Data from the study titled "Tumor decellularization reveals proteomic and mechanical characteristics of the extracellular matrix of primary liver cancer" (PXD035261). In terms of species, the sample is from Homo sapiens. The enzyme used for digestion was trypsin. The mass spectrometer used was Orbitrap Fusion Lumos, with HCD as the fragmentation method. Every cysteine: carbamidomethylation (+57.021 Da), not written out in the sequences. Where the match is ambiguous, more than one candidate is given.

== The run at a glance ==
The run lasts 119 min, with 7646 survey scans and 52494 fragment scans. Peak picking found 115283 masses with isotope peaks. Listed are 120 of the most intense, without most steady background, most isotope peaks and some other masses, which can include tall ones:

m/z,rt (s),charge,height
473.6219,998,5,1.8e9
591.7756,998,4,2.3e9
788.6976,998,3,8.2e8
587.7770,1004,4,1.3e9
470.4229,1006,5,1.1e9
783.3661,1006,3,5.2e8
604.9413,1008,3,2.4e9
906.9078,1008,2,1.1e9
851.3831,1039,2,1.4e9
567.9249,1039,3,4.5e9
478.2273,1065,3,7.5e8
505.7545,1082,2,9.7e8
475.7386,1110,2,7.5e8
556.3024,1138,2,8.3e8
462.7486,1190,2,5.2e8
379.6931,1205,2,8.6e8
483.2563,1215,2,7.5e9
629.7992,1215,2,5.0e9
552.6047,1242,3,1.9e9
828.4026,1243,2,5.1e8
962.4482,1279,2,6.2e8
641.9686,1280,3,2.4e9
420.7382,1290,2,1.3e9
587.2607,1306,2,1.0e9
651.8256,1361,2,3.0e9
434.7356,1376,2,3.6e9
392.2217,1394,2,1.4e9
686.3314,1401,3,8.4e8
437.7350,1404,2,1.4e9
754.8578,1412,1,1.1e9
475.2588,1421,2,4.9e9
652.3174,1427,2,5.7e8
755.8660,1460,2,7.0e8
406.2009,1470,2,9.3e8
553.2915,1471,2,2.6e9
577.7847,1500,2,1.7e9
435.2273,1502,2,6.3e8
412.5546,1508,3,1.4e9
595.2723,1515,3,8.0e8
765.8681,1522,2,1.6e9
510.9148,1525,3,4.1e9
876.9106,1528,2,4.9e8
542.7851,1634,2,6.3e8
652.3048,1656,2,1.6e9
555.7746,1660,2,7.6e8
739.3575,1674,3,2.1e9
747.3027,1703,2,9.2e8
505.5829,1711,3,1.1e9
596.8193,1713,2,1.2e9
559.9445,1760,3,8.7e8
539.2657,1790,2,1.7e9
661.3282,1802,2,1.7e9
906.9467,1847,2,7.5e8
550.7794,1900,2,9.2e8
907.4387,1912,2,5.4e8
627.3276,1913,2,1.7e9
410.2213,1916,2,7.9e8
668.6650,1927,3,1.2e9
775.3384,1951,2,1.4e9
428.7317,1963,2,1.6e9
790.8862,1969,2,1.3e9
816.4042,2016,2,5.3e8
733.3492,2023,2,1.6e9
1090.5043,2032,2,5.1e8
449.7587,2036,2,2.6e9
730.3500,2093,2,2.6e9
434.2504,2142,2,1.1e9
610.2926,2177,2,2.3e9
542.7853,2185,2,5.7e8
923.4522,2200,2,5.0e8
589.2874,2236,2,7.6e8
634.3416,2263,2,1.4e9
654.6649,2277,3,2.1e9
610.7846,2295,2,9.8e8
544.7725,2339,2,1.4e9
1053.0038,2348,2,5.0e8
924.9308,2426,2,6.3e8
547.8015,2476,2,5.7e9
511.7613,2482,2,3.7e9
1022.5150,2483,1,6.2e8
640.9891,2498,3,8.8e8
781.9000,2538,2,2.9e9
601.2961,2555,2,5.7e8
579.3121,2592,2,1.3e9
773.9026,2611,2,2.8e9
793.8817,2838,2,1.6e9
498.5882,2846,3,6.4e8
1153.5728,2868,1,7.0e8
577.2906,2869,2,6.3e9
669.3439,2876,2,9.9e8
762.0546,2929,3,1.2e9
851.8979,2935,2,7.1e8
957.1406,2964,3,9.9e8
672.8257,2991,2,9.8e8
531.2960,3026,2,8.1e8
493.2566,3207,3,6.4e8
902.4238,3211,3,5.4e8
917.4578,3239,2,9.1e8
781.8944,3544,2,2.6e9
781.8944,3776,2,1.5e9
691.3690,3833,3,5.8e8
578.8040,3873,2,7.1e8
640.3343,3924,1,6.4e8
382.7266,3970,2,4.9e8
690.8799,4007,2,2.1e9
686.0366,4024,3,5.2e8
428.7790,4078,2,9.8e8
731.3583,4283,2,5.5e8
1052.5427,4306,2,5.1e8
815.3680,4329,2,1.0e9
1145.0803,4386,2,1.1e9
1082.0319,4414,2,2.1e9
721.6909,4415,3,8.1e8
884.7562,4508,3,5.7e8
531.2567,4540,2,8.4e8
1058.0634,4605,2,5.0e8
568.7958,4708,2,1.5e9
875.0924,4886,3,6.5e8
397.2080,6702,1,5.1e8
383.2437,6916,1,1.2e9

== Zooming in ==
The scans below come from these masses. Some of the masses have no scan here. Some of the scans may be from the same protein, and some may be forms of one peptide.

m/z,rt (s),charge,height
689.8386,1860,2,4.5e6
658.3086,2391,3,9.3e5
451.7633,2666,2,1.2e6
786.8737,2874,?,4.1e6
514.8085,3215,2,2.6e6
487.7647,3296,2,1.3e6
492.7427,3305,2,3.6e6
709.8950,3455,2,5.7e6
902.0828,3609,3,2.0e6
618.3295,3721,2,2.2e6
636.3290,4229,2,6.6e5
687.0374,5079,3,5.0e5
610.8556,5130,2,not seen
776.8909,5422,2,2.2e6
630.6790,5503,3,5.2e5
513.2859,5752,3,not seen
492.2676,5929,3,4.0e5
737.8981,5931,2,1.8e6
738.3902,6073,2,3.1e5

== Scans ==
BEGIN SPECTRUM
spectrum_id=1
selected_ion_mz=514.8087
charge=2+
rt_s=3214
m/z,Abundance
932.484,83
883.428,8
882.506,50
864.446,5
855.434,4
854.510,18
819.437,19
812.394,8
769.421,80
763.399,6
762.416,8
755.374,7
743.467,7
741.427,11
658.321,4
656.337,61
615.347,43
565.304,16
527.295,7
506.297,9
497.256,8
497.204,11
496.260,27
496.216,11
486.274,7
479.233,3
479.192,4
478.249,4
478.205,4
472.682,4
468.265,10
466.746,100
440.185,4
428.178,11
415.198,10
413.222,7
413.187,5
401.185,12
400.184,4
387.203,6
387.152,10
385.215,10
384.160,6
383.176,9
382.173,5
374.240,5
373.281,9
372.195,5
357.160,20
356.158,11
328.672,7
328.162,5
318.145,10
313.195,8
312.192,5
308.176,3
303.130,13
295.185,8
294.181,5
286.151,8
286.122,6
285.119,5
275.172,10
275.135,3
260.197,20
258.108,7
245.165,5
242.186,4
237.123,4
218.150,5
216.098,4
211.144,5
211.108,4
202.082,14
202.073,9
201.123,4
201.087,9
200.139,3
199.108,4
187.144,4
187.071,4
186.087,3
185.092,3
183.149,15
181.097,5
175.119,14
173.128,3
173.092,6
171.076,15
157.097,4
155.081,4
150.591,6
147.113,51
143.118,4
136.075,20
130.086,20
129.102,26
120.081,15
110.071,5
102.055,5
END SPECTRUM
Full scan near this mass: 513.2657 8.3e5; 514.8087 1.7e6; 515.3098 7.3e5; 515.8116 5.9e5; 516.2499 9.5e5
Likeliest peptide: REIQELLK - 0.80; RPTATELLK - 0.10
The fragments do not clearly separate these candidates.
Source protein: Protein FAM184A (FAM184A, Q8NB25), if the peptide is right
Identified fragments (first sequence):
ion	m/z
imm E	102.055
y1-H2O	129.102
y1-NH3	130.086
y1	147.113
y2-H2O	242.186
y2	260.197
b2	286.151
b5++	328.672
y3	373.281
b6++	385.215
precursor-NH3++	506.297
b4	527.295
b5	656.337
a6	741.427
y6	743.467
b6	769.421
a7	854.510
b7	882.506

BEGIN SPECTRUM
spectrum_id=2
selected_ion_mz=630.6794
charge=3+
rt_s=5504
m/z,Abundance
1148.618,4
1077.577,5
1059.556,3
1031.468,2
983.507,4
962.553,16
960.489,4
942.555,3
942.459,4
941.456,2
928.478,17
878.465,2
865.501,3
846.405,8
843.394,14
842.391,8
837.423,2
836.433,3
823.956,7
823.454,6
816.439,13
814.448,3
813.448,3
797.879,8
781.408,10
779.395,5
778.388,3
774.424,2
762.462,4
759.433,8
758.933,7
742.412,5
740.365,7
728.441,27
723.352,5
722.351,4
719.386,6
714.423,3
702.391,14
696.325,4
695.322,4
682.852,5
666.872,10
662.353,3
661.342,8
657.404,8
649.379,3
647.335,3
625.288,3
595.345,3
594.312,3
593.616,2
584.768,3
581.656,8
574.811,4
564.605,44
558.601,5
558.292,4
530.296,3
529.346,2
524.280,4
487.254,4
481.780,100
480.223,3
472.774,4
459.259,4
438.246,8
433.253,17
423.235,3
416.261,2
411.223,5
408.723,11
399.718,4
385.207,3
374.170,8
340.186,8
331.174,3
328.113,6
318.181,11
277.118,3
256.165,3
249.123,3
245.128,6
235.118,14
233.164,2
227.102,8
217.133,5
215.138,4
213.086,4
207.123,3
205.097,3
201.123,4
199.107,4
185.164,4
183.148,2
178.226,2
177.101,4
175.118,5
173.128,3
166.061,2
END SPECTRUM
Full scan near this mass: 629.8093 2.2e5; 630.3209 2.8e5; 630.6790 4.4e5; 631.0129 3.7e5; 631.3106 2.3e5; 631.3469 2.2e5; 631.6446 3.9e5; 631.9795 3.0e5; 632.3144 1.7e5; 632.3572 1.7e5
Likeliest peptide: FPELAALADPHAQLLQR - 0.99
Source protein: Four-jointed box protein 1 (FJX1, Q86VR8)
Identified fragments:
ion	m/z
y1	175.118
int(PE-CO)	199.107
int(PH-CO)	207.123
int(DP)	213.086
a2	217.133
int(PE)	227.102
int(PH)	235.118
b2	245.128
int(LAA)	256.165
int(PEL)	340.186
b3	374.170
int(ELAA)	385.207
int(PELA)	411.223
y3	416.261
y7++	433.253
a4	459.259
y8++	481.780
b4	487.254
y4	529.346
a5	530.296
b5	558.292
y10++	574.811
y16+++	581.656
int(PELAAL)	595.345
y5	657.404
y12++	666.872
y13++	702.391
a7	714.423
y6	728.441
b7	742.412
y14++	758.933
y14++ 13C	759.433
b8	813.448
y15-H2O++	814.448
y15++	823.454
y15++ 13C	823.956
y7	865.501
b9	928.478
y8	962.553
y9	1077.577
y10	1148.618

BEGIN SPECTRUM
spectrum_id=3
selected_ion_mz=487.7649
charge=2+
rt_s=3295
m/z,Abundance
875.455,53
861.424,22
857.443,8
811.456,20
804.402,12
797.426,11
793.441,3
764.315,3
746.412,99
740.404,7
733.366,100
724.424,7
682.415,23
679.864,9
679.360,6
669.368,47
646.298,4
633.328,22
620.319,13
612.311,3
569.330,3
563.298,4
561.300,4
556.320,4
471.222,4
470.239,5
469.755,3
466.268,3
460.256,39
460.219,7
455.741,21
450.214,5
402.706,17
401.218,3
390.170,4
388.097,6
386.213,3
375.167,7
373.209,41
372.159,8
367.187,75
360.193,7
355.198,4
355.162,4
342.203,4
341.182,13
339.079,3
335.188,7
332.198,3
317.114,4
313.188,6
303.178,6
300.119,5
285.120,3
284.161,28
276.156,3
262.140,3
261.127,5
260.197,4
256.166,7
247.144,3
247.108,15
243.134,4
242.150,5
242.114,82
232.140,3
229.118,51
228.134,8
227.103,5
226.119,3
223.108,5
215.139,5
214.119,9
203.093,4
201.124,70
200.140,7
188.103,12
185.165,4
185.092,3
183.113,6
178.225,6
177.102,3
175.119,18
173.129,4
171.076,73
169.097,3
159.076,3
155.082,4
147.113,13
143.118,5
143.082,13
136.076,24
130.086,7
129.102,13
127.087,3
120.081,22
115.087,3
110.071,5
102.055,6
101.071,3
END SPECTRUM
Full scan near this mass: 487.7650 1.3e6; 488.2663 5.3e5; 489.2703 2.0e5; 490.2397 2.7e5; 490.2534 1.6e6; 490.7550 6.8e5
Likeliest peptide: VELM(+15.99)LPEK - 0.85
Source protein: Mitochondrial pyruvate carrier 2 (MPC2, O95563)
Identified fragments:
ion	m/z
imm E	102.055
y1-H2O	129.102
y1-NH3	130.086
y1	147.113
a2	201.124
b2	229.118
y2	276.156
b3	342.203
y3-H2O	355.198
int(ELM(+15.99)-H2O)	372.159
y3	373.209
int(ELM(+15.99))	390.170
y5-CH4SO	569.330
y5	633.328
y6-CH4SO	682.415
y6	746.412
y7-CH4SO	811.456
y7-H2O	857.443
y7	875.455

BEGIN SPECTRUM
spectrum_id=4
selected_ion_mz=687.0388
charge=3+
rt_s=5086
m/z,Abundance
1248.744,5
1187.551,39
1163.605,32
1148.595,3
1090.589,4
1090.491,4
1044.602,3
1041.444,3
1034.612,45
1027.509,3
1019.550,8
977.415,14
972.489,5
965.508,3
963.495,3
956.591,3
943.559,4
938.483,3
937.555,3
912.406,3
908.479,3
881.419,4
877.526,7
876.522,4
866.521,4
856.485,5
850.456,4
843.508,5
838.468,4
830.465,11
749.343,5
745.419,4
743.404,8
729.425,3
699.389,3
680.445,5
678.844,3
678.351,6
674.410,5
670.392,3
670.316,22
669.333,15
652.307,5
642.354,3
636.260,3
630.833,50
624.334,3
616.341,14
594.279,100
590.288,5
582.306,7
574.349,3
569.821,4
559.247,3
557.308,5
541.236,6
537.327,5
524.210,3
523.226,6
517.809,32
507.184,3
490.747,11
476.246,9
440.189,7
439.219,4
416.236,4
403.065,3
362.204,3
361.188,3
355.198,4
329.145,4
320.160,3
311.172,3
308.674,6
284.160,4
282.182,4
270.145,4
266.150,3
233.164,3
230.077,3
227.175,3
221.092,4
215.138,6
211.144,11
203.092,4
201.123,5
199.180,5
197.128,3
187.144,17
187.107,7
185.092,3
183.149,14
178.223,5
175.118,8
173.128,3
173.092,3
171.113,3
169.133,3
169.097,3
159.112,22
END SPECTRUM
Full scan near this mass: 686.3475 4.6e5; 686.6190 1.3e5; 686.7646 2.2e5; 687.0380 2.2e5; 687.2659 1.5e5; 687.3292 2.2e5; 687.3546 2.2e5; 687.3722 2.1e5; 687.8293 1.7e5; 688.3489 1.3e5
Likeliest peptide: YGYNN(+0.98)VVTIPAGATHILVR - 0.50; YGYN(+0.98)NVVTIPAGATHILVR - 0.40
Localization is not certain.
Source protein: A disintegrin and metalloproteinase with thrombospondin motifs 4 (ADAMTS4, O75173)
Identified fragments (first sequence):
ion	m/z
y1	175.118
b2	221.092
y10++	517.809
y11++	574.349
y13++	674.410
y16++	838.468
y8	866.521
b8	912.406
y9	937.555
y10	1034.612
y12	1248.744

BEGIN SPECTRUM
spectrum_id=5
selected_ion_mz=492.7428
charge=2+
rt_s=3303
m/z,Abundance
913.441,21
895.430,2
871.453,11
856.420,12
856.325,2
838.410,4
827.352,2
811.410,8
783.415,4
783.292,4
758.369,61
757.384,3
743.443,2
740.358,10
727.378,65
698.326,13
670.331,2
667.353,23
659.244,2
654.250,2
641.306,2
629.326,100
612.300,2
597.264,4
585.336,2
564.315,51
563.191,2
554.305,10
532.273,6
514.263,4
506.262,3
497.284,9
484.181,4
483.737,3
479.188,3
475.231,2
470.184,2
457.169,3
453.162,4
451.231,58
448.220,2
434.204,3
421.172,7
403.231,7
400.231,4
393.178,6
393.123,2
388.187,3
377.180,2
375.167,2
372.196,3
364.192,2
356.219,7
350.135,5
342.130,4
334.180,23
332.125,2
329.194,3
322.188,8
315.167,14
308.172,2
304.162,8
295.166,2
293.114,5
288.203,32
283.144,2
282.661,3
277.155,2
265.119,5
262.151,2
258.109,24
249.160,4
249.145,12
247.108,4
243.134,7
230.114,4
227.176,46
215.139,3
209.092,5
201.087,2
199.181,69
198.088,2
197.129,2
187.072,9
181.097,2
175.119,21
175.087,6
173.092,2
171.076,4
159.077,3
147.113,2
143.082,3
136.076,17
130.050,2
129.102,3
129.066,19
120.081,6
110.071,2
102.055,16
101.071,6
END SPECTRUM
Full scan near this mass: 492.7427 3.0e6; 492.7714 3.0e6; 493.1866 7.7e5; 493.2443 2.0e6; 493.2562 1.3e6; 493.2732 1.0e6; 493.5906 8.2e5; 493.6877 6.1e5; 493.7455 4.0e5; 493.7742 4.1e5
Likeliest peptide: AGEYIFER - 0.99
Source protein: Methylmalonate-semialdehyde/malonate-semialdehyde dehydrogenase [acylating], mitochondrial (ALDH6A1, Q02252)
Identified fragments:
ion	m/z
a2	101.071
imm E	102.055
imm F	120.081
b2	129.066
imm Y	136.076
y1	175.119
a3	230.114
b3	258.109
y4++	282.661
y2	304.162
int(GEY-H2O)	332.125
int(GEY)	350.135
y5++	364.192
a4	393.178
b4	421.172
y3-NH3	434.204
y7-H2O++	448.220
y3	451.231
precursor-H2O++	483.737
y4	564.315
y5	727.378
y6-H2O	838.410
y6	856.420
y7-H2O	895.430
y7	913.441

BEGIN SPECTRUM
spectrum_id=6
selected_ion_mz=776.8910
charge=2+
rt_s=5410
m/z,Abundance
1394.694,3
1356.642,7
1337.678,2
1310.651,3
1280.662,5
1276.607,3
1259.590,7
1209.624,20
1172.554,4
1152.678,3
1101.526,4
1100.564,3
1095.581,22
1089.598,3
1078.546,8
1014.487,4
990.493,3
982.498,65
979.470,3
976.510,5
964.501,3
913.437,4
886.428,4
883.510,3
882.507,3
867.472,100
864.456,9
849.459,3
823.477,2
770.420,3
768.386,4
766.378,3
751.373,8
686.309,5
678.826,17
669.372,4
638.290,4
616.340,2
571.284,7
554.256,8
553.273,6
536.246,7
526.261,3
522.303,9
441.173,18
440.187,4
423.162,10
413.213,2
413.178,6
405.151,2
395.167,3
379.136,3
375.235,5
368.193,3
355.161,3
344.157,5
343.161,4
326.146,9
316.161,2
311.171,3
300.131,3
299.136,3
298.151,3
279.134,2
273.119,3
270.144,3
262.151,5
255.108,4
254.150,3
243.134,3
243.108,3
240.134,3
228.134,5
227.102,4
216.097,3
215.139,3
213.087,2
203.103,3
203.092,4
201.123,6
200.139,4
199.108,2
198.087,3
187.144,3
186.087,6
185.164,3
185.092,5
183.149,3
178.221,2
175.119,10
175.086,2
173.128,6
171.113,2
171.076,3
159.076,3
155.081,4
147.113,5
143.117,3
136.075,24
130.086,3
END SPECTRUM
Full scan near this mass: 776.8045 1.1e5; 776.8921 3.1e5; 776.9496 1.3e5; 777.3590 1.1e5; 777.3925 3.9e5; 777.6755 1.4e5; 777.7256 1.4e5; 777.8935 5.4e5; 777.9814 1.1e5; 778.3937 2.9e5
Likeliest peptide: GTGGANIDPTFFLSR - 0.99
Source protein: Cytochrome P450 2A6 (CYP2A6, P11509)
Identified fragments:
ion	m/z
b2	159.076
int(PT-CO)	171.113
int(LS-CO)	173.128
y1	175.119
int(DP-CO)	185.092
int(AN)	186.087
b3-H2O	198.087
int(PT)	199.108
int(NI-CO)	200.139
int(LS)	201.123
int(DP)	213.087
b3	216.097
int(NI)	228.134
int(GAN)	243.108
b4-H2O	255.108
y2	262.151
b4	273.119
int(GGAN)	300.131
a5	316.161
b5-H2O	326.146
int(NID)	343.161
b5	344.157
y3	375.235
b6-H2O	440.187
b6-NH3	441.173
y4	522.303
b7-H2O	553.273
b7-NH3	554.256
b7	571.284
y5	669.372
b8	686.309
y6	770.420
y7-H2O	849.459
y7	867.472
y8	982.498
y9-NH3	1078.546
y9	1095.581
y10	1209.624
y11	1280.662
y12	1337.678
y13	1394.694

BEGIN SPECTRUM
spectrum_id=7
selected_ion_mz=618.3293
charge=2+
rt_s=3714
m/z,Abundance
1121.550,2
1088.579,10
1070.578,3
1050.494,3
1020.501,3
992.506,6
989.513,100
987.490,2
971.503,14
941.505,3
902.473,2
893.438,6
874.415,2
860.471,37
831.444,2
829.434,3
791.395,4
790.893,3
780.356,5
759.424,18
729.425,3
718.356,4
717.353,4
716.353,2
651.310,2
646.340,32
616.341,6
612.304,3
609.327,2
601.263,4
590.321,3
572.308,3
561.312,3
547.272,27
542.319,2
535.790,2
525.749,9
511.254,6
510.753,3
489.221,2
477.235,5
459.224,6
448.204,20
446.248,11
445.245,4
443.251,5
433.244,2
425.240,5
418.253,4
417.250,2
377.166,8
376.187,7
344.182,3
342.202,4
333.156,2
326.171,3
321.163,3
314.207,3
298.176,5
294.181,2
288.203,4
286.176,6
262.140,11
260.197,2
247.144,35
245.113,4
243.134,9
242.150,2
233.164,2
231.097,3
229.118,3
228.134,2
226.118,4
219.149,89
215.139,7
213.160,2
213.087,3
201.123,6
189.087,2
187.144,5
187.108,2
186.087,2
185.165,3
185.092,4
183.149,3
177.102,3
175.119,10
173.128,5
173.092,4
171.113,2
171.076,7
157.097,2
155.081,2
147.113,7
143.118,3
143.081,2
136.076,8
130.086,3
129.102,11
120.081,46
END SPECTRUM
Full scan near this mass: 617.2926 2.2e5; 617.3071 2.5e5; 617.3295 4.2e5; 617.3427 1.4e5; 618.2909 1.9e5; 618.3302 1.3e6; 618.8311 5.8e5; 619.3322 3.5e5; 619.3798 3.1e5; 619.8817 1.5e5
Likeliest peptide: FVETLVVADDK - 0.99
Source protein: A disintegrin and metalloproteinase with thrombospondin motifs 4 (ADAMTS4, O75173)
Identified fragments:
ion	m/z
imm F	120.081
y1-H2O	129.102
y1-NH3	130.086
int(VA-CO)	143.118
y1	147.113
int(VA)	171.113
int(LV-CO)	185.165
int(TL-CO)	187.144
int(VE-CO)	201.123
int(ET-H2O)	213.087
int(LV)	213.160
int(TL)	215.139
a2	219.149
int(VE)	229.118
int(ET)	231.097
y2-NH3	245.113
b2	247.144
y2	262.140
int(TLV)	314.207
int(ETL-H2O)	326.171
int(ETL)	344.182
b3	376.187
y3	377.166
int(VETL)	443.251
y4	448.204
b4-H2O	459.224
b4	477.235
y10-H2O++	535.790
y5	547.272
b5-H2O	572.308
b5	590.321
precursor-H2O++	609.327
y6	646.340
y7	759.424
y8	860.471
y9-H2O	971.503
y9	989.513
y10-H2O	1070.578
y10	1088.579

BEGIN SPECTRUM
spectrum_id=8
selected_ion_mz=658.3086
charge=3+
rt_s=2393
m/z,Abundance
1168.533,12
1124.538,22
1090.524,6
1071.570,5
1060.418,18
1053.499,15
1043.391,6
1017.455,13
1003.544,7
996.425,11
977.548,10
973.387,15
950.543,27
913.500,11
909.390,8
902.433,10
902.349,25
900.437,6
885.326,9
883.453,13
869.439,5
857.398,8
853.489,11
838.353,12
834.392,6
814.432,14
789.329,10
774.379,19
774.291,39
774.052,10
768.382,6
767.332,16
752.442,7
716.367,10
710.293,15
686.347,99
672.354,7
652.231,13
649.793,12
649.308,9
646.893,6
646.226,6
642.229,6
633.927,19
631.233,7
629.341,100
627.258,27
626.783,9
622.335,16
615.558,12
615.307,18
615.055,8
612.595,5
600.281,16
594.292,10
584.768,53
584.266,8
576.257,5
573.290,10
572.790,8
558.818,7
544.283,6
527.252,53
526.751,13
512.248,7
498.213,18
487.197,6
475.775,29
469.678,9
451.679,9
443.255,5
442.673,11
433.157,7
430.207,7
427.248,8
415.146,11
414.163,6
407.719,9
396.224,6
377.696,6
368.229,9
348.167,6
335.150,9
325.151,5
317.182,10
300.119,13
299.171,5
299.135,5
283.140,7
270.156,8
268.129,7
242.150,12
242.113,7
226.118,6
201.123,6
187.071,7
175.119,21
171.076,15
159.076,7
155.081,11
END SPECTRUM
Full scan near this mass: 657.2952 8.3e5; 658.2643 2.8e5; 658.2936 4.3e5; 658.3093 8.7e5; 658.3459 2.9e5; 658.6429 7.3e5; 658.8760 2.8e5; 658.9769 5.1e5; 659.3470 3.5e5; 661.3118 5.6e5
Likeliest peptide: IQKLESDVSAQM(+15.99)EYCR - 0.99
Source protein: Fibrinogen beta chain (FGB, P02675)
Identified fragments:
ion	m/z
y1	175.119
b2	242.150
y2	335.150
b7++	407.719
y6-H2O++	442.673
y6++	451.679
y7++	487.197
y3	498.213
y4	627.258
y5-CH4SO	710.293
y5	774.291
b7	814.432
y6-CH4SO	838.353
y6-NH3	885.326
y6	902.349
y7-CH4SO	909.390
b8	913.500
y7	973.387
y8-CH4SO	996.425
y8-NH3	1043.391
y8	1060.418
b10	1071.570

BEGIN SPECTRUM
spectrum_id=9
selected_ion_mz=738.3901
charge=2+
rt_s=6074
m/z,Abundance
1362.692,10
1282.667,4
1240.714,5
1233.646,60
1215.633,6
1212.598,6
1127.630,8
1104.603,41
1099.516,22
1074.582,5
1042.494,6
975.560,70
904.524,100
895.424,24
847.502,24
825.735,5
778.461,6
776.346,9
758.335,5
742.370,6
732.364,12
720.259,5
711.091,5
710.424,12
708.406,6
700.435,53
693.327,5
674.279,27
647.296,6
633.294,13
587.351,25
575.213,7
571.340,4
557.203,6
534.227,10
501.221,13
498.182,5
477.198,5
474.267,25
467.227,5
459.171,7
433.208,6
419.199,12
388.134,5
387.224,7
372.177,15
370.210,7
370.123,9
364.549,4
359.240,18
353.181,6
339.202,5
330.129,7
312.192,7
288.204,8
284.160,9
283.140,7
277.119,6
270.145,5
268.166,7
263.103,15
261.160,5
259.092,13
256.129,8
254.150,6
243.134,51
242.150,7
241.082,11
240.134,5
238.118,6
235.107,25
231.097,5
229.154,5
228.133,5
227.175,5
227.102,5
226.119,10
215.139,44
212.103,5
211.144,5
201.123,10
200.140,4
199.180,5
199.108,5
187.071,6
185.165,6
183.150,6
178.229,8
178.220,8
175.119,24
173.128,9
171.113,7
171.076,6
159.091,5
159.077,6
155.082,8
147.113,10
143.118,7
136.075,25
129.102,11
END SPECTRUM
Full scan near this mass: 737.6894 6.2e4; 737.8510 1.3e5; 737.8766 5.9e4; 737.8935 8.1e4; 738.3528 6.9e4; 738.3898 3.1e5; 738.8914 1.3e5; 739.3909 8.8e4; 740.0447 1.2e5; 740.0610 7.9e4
Likeliest peptide: IQ(+0.98)EEAGFLIDALR - 0.99
Source protein: Cytochrome P450 2A6 (CYP2A6, P11509) (or a close relative)
Identified fragments:
ion	m/z
int(DA-CO)	159.077
y1	175.119
int(DA)	187.071
int(LI-CO)	199.180
a2	215.139
int(LI)	227.175
int(Q(+0.98)E-CO)	231.097
int(Q(+0.98)E-H2O)	241.082
b2	243.134
int(Q(+0.98)E)	259.092
int(FL)	261.160
y2	288.204
int(EEA)	330.129
y3	359.240
int(Q(+0.98)EE-H2O)	370.123
b3	372.177
int(Q(+0.98)EE)	388.134
int(Q(+0.98)EEA)	459.171
y4	474.267
b4	501.221
y5	587.351
y6	700.435
b7-H2O	758.335
b7	776.346
y7	847.502
y8	904.524
y9	975.560
y10	1104.603
y11-H2O	1215.633
y11	1233.646
y12	1362.692

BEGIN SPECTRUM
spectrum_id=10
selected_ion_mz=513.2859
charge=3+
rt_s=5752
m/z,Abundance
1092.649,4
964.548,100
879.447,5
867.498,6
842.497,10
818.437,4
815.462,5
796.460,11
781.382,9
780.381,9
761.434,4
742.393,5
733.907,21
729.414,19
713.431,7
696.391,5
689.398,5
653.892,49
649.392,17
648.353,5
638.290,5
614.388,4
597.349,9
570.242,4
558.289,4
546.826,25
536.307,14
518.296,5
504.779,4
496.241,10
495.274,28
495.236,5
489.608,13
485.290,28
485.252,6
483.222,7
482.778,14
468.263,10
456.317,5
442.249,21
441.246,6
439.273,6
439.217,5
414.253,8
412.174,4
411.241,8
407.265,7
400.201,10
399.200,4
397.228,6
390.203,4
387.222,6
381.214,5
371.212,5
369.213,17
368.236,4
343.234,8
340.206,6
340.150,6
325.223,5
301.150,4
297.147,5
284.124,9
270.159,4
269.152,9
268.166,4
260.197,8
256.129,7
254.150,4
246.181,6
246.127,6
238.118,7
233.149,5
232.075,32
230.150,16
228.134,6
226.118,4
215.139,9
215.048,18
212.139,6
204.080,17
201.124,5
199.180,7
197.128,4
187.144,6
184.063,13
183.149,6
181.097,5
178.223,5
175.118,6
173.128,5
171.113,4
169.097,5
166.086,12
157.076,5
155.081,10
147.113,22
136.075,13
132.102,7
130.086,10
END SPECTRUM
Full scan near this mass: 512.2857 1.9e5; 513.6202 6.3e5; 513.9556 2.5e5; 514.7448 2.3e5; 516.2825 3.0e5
Likeliest peptide: ACLTKPAFLEFLK - 0.99
Source protein: Rho guanine nucleotide exchange factor 10-like protein (ARHGEF10L, Q9HCE6)
Identified fragments:
ion	m/z
y1-NH3	130.086
y1	147.113
a2	204.080
b2	232.075
y2	260.197
int(LTK-H2O)	325.223
int(LTK)	343.234
int(FLE)	390.203
y3	407.265
y8++	482.778
y12+++	489.608
y4-H2O	518.296
y4	536.307
y9++	546.826
int(PAFLE)	558.289
y10++	597.349
y5	649.392
y11++	653.892
y12++	733.907
b7	742.393
y6	796.460
y7	867.498
y8	964.548
y9	1092.649

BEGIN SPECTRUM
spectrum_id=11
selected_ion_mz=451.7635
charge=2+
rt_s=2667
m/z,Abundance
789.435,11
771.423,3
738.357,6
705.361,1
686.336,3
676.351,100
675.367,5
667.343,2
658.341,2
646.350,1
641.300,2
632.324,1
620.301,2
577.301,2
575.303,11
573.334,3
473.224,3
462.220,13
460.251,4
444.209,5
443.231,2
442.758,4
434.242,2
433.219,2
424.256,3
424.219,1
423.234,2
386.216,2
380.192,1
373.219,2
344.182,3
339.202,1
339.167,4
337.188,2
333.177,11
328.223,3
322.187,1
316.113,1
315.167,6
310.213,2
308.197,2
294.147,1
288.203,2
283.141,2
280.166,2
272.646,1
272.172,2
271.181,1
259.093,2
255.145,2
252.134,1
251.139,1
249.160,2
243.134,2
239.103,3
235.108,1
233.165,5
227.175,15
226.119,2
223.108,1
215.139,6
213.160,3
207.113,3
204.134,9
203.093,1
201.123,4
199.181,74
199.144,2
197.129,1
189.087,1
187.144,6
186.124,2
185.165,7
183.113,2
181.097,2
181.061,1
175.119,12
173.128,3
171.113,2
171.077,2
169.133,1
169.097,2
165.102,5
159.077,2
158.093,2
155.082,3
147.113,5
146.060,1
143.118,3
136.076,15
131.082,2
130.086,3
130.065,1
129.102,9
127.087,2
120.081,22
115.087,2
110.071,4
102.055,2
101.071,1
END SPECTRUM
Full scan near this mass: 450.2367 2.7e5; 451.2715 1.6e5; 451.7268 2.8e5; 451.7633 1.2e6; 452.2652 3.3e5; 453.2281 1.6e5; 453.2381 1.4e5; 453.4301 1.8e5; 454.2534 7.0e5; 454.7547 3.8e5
Likeliest peptide: LITLEQ(+0.98)GK - 0.99
Source protein: Methylmalonate-semialdehyde/malonate-semialdehyde dehydrogenase [acylating], mitochondrial (ALDH6A1, Q02252)
Identified fragments:
ion	m/z
imm E	102.055
y1-H2O	129.102
y1-NH3	130.086
y1	147.113
y2-H2O	186.124
int(IT-CO)	187.144
int(IT-H2O)	197.129
a2	199.181
y2	204.134
int(IT)	215.139
b2	227.175
int(LE)	243.134
int(EQ(+0.98))	259.093
b3-H2O	310.213
y3-H2O	315.167
int(EQ(+0.98)G)	316.113
b3	328.223
y3	333.177
int(TLE)	344.182
y7-H2O++	386.216
precursor-H2O++	442.758
y4-H2O	444.209
y4	462.220
int(TLEQ(+0.98))	473.224
y5	575.303
y6-H2O	658.341
y6	676.351
y7-H2O	771.423
y7	789.435

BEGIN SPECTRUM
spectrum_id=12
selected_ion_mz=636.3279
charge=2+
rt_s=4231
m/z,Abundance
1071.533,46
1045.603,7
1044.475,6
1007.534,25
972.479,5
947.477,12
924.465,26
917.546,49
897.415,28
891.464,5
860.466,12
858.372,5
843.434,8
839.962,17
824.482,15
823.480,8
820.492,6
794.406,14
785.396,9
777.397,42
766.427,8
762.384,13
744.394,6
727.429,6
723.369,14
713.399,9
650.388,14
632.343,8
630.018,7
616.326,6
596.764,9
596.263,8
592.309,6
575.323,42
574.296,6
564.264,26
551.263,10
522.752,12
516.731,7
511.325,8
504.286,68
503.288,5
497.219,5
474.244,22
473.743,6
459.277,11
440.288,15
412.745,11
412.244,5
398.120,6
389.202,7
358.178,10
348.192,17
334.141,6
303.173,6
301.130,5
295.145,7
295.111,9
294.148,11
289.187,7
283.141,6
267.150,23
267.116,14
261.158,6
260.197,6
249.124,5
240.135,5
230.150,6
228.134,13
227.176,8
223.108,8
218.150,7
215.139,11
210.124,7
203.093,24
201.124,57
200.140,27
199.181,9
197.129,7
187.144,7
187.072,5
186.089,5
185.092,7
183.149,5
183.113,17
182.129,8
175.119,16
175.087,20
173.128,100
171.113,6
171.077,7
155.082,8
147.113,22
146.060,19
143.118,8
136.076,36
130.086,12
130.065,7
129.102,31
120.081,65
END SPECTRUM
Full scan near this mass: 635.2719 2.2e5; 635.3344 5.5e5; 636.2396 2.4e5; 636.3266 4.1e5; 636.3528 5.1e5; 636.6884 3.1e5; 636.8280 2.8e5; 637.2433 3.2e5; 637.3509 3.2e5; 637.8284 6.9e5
Likeliest peptide: TVFFW(+15.99)APIM(+15.99)K - 0.85
Source protein: Mitochondrial pyruvate carrier 2 (MPC2, O95563)
Identified fragments:
ion	m/z
imm F	120.081
y1-H2O	129.102
y1-NH3	130.086
y1	147.113
a2	173.128
b2-H2O	183.113
b2	201.124
y2-CH4SO	230.150
y2	294.148
b3	348.192
int(PIM(+15.99))	358.178
y6++	389.202
y4-CH4SO	440.288
int(FFW(+15.99))	497.219
y4	504.286
y5-CH4SO	511.325
y5	575.323
y6-CH4SO	713.399
y6	777.397
y7-CH4SO	860.466
y7	924.465
y8-CH4SO	1007.534
y8	1071.533

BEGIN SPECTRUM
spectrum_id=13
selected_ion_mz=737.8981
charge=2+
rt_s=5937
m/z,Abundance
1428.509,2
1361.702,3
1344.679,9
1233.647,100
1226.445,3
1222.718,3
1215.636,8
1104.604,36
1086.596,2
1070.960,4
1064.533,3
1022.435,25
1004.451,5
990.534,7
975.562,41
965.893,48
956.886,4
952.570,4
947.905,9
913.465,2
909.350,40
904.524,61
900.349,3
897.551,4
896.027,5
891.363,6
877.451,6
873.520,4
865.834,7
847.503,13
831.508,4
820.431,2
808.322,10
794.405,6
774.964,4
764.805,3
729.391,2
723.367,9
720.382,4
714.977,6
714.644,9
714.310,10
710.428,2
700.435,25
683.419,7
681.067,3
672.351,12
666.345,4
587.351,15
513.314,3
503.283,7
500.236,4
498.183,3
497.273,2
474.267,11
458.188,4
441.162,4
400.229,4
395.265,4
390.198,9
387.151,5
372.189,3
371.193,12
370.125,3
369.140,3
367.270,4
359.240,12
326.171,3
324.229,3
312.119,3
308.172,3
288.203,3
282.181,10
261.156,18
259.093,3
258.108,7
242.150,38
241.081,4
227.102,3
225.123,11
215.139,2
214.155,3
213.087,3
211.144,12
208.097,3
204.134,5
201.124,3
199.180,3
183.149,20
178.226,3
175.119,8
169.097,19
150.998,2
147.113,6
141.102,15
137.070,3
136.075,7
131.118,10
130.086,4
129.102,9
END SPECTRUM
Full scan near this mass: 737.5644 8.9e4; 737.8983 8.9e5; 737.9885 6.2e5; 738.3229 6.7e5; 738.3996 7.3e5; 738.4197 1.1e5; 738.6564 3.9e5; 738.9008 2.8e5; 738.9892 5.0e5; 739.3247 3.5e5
Relative to scan 9, the neutral mass is about 0.98 Da lighter. Recurring here: that scan's y4, y5, y6, y7, y8, y9, y10 and y11. Shifted by that mass: scan 9's b2 to 242.150, b3 to 371.193, b4 to 500.236, y12 to 1361.702.
Likeliest peptide: IQEEAGFLIDALR - 0.99
Source protein: Cytochrome P450 2A6 (CYP2A6, P11509) (or a close relative)
Identified fragments:
ion	m/z
y1	175.119
a2	214.155
b2-NH3	225.123
int(EE-H2O)	241.081
b2	242.150
int(QE)	258.108
int(EE)	259.093
y2	288.203
y3	359.240
int(QEE-H2O)	369.140
b3	371.193
int(QEE)	387.151
int(QEEA)	458.188
y4	474.267
b4	500.236
y5	587.351
y12-H2O++	672.351
y6	700.435
precursor-NH3++	729.391
y7	847.503
y8	904.524
y9	975.562
y10-H2O	1086.596
y10	1104.604
y11-H2O	1215.636
y11	1233.647
y12-NH3	1344.679
y12	1361.702

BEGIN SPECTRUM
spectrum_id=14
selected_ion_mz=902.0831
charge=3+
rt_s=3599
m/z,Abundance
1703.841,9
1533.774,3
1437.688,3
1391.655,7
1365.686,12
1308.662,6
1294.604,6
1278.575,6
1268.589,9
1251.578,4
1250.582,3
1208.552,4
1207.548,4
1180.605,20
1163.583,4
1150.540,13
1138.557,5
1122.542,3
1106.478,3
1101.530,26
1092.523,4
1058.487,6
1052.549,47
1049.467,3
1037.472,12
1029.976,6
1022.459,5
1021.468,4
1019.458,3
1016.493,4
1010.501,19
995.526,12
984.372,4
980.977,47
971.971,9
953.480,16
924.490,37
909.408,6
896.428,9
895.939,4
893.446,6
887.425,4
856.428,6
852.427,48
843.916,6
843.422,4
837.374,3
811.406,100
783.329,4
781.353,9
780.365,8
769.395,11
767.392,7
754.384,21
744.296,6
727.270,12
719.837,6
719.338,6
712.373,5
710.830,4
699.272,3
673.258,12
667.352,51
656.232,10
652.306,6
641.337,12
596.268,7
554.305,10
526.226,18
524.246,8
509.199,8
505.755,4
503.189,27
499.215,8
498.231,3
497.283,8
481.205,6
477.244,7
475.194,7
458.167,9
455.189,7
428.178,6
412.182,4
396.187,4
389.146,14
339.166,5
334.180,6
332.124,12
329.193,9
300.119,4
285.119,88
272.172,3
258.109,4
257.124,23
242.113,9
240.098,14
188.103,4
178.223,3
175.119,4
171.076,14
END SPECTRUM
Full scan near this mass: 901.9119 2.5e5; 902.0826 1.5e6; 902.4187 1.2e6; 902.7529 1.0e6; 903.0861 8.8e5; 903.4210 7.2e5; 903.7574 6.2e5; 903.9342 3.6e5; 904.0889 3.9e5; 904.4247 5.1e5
Likeliest peptide: no reliable match

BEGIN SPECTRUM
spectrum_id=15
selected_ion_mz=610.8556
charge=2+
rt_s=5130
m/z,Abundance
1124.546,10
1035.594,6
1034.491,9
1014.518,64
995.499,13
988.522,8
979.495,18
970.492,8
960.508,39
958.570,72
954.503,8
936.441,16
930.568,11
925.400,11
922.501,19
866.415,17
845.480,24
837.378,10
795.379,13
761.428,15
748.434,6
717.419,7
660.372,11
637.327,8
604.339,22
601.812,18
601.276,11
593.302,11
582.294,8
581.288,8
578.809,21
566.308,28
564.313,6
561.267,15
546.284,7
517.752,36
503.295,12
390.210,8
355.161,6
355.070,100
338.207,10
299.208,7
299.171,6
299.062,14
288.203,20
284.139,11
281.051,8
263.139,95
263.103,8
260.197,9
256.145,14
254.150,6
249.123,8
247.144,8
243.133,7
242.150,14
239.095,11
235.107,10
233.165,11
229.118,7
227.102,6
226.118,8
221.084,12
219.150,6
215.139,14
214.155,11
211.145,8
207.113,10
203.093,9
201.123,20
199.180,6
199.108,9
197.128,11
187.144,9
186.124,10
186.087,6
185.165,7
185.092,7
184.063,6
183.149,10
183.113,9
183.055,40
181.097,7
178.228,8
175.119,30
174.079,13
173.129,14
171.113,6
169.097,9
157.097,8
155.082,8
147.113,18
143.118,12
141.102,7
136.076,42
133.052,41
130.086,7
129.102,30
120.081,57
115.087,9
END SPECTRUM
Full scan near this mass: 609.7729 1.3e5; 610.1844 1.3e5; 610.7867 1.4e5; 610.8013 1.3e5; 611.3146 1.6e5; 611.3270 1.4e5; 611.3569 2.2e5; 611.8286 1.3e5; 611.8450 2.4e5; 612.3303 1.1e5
Likeliest peptide: GKLPPGPTPLPF - 0.50
Source protein: Cytochrome P450 2A6 (CYP2A6, P11509) (or a close relative), if the peptide is right
Identified fragments:
ion	m/z
imm F	120.081
b2-NH3	169.097
b2	186.124
y2	263.139
b3	299.208
b8	748.434
b9	845.480
y9	922.501
b10	958.570
y10	1035.594

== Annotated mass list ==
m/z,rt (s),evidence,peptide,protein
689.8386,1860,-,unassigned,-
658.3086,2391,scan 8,IQKLESDVSAQM(+15.99)EYCR,FGB
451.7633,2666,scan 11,LITLEQ(+0.98)GK,ALDH6A1
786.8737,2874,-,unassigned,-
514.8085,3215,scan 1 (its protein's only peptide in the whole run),REIQELLK (uncertain),"FAM184A, if the peptide is right (rests on one peptide)"
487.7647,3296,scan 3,VELM(+15.99)LPEK,MPC2
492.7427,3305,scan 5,AGEYIFER,ALDH6A1
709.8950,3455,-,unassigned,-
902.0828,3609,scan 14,unassigned,-
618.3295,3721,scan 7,FVETLVVADDK,ADAMTS4
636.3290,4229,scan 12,TVFFW(+15.99)APIM(+15.99)K,MPC2
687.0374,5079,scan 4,YGYNN(+0.98)VVTIPAGATHILVR (site uncertain),ADAMTS4
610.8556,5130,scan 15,GKLPPGPTPLPF (only a guess),"CYP2A6 (or a close relative), if the peptide is right"
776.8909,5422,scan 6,GTGGANIDPTFFLSR,CYP2A6
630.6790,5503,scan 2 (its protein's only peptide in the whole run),FPELAALADPHAQLLQR,FJX1 (rests on one peptide)
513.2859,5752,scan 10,ACLTKPAFLEFLK,ARHGEF10L
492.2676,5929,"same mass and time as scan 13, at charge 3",IQEEAGFLIDALR,CYP2A6 (or a close relative)
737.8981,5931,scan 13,IQEEAGFLIDALR,CYP2A6 (or a close relative)
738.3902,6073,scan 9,IQ(+0.98)EEAGFLIDALR,CYP2A6 (or a close relative)

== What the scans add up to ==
- Scans 3 and 12: 2 peptides of Mitochondrial pyruvate carrier 2 (MPC2, O95563). These scans cover residues 20-27 and 40-49 of its 127 residues.
- Scans 4 and 7: 2 peptides of A disintegrin and metalloproteinase with thrombospondin motifs 4 (ADAMTS4, O75173). These scans cover residues 219-229 and 697-715 of its 837 residues.
- Scans 5 and 11: 2 peptides of Methylmalonate-semialdehyde/malonate-semialdehyde dehydrogenase [acylating], mitochondrial (ALDH6A1, Q02252). These scans cover residues 122-129 and 265-272 of its 535 residues.
- Scans 6, 9 and 13: 2 peptides of Cytochrome P450 2A6 (CYP2A6, P11509). These scans cover residues 149-176 of its 494 residues. 1 of the peptides could also come from a close relative. Scan 15 may belong here too.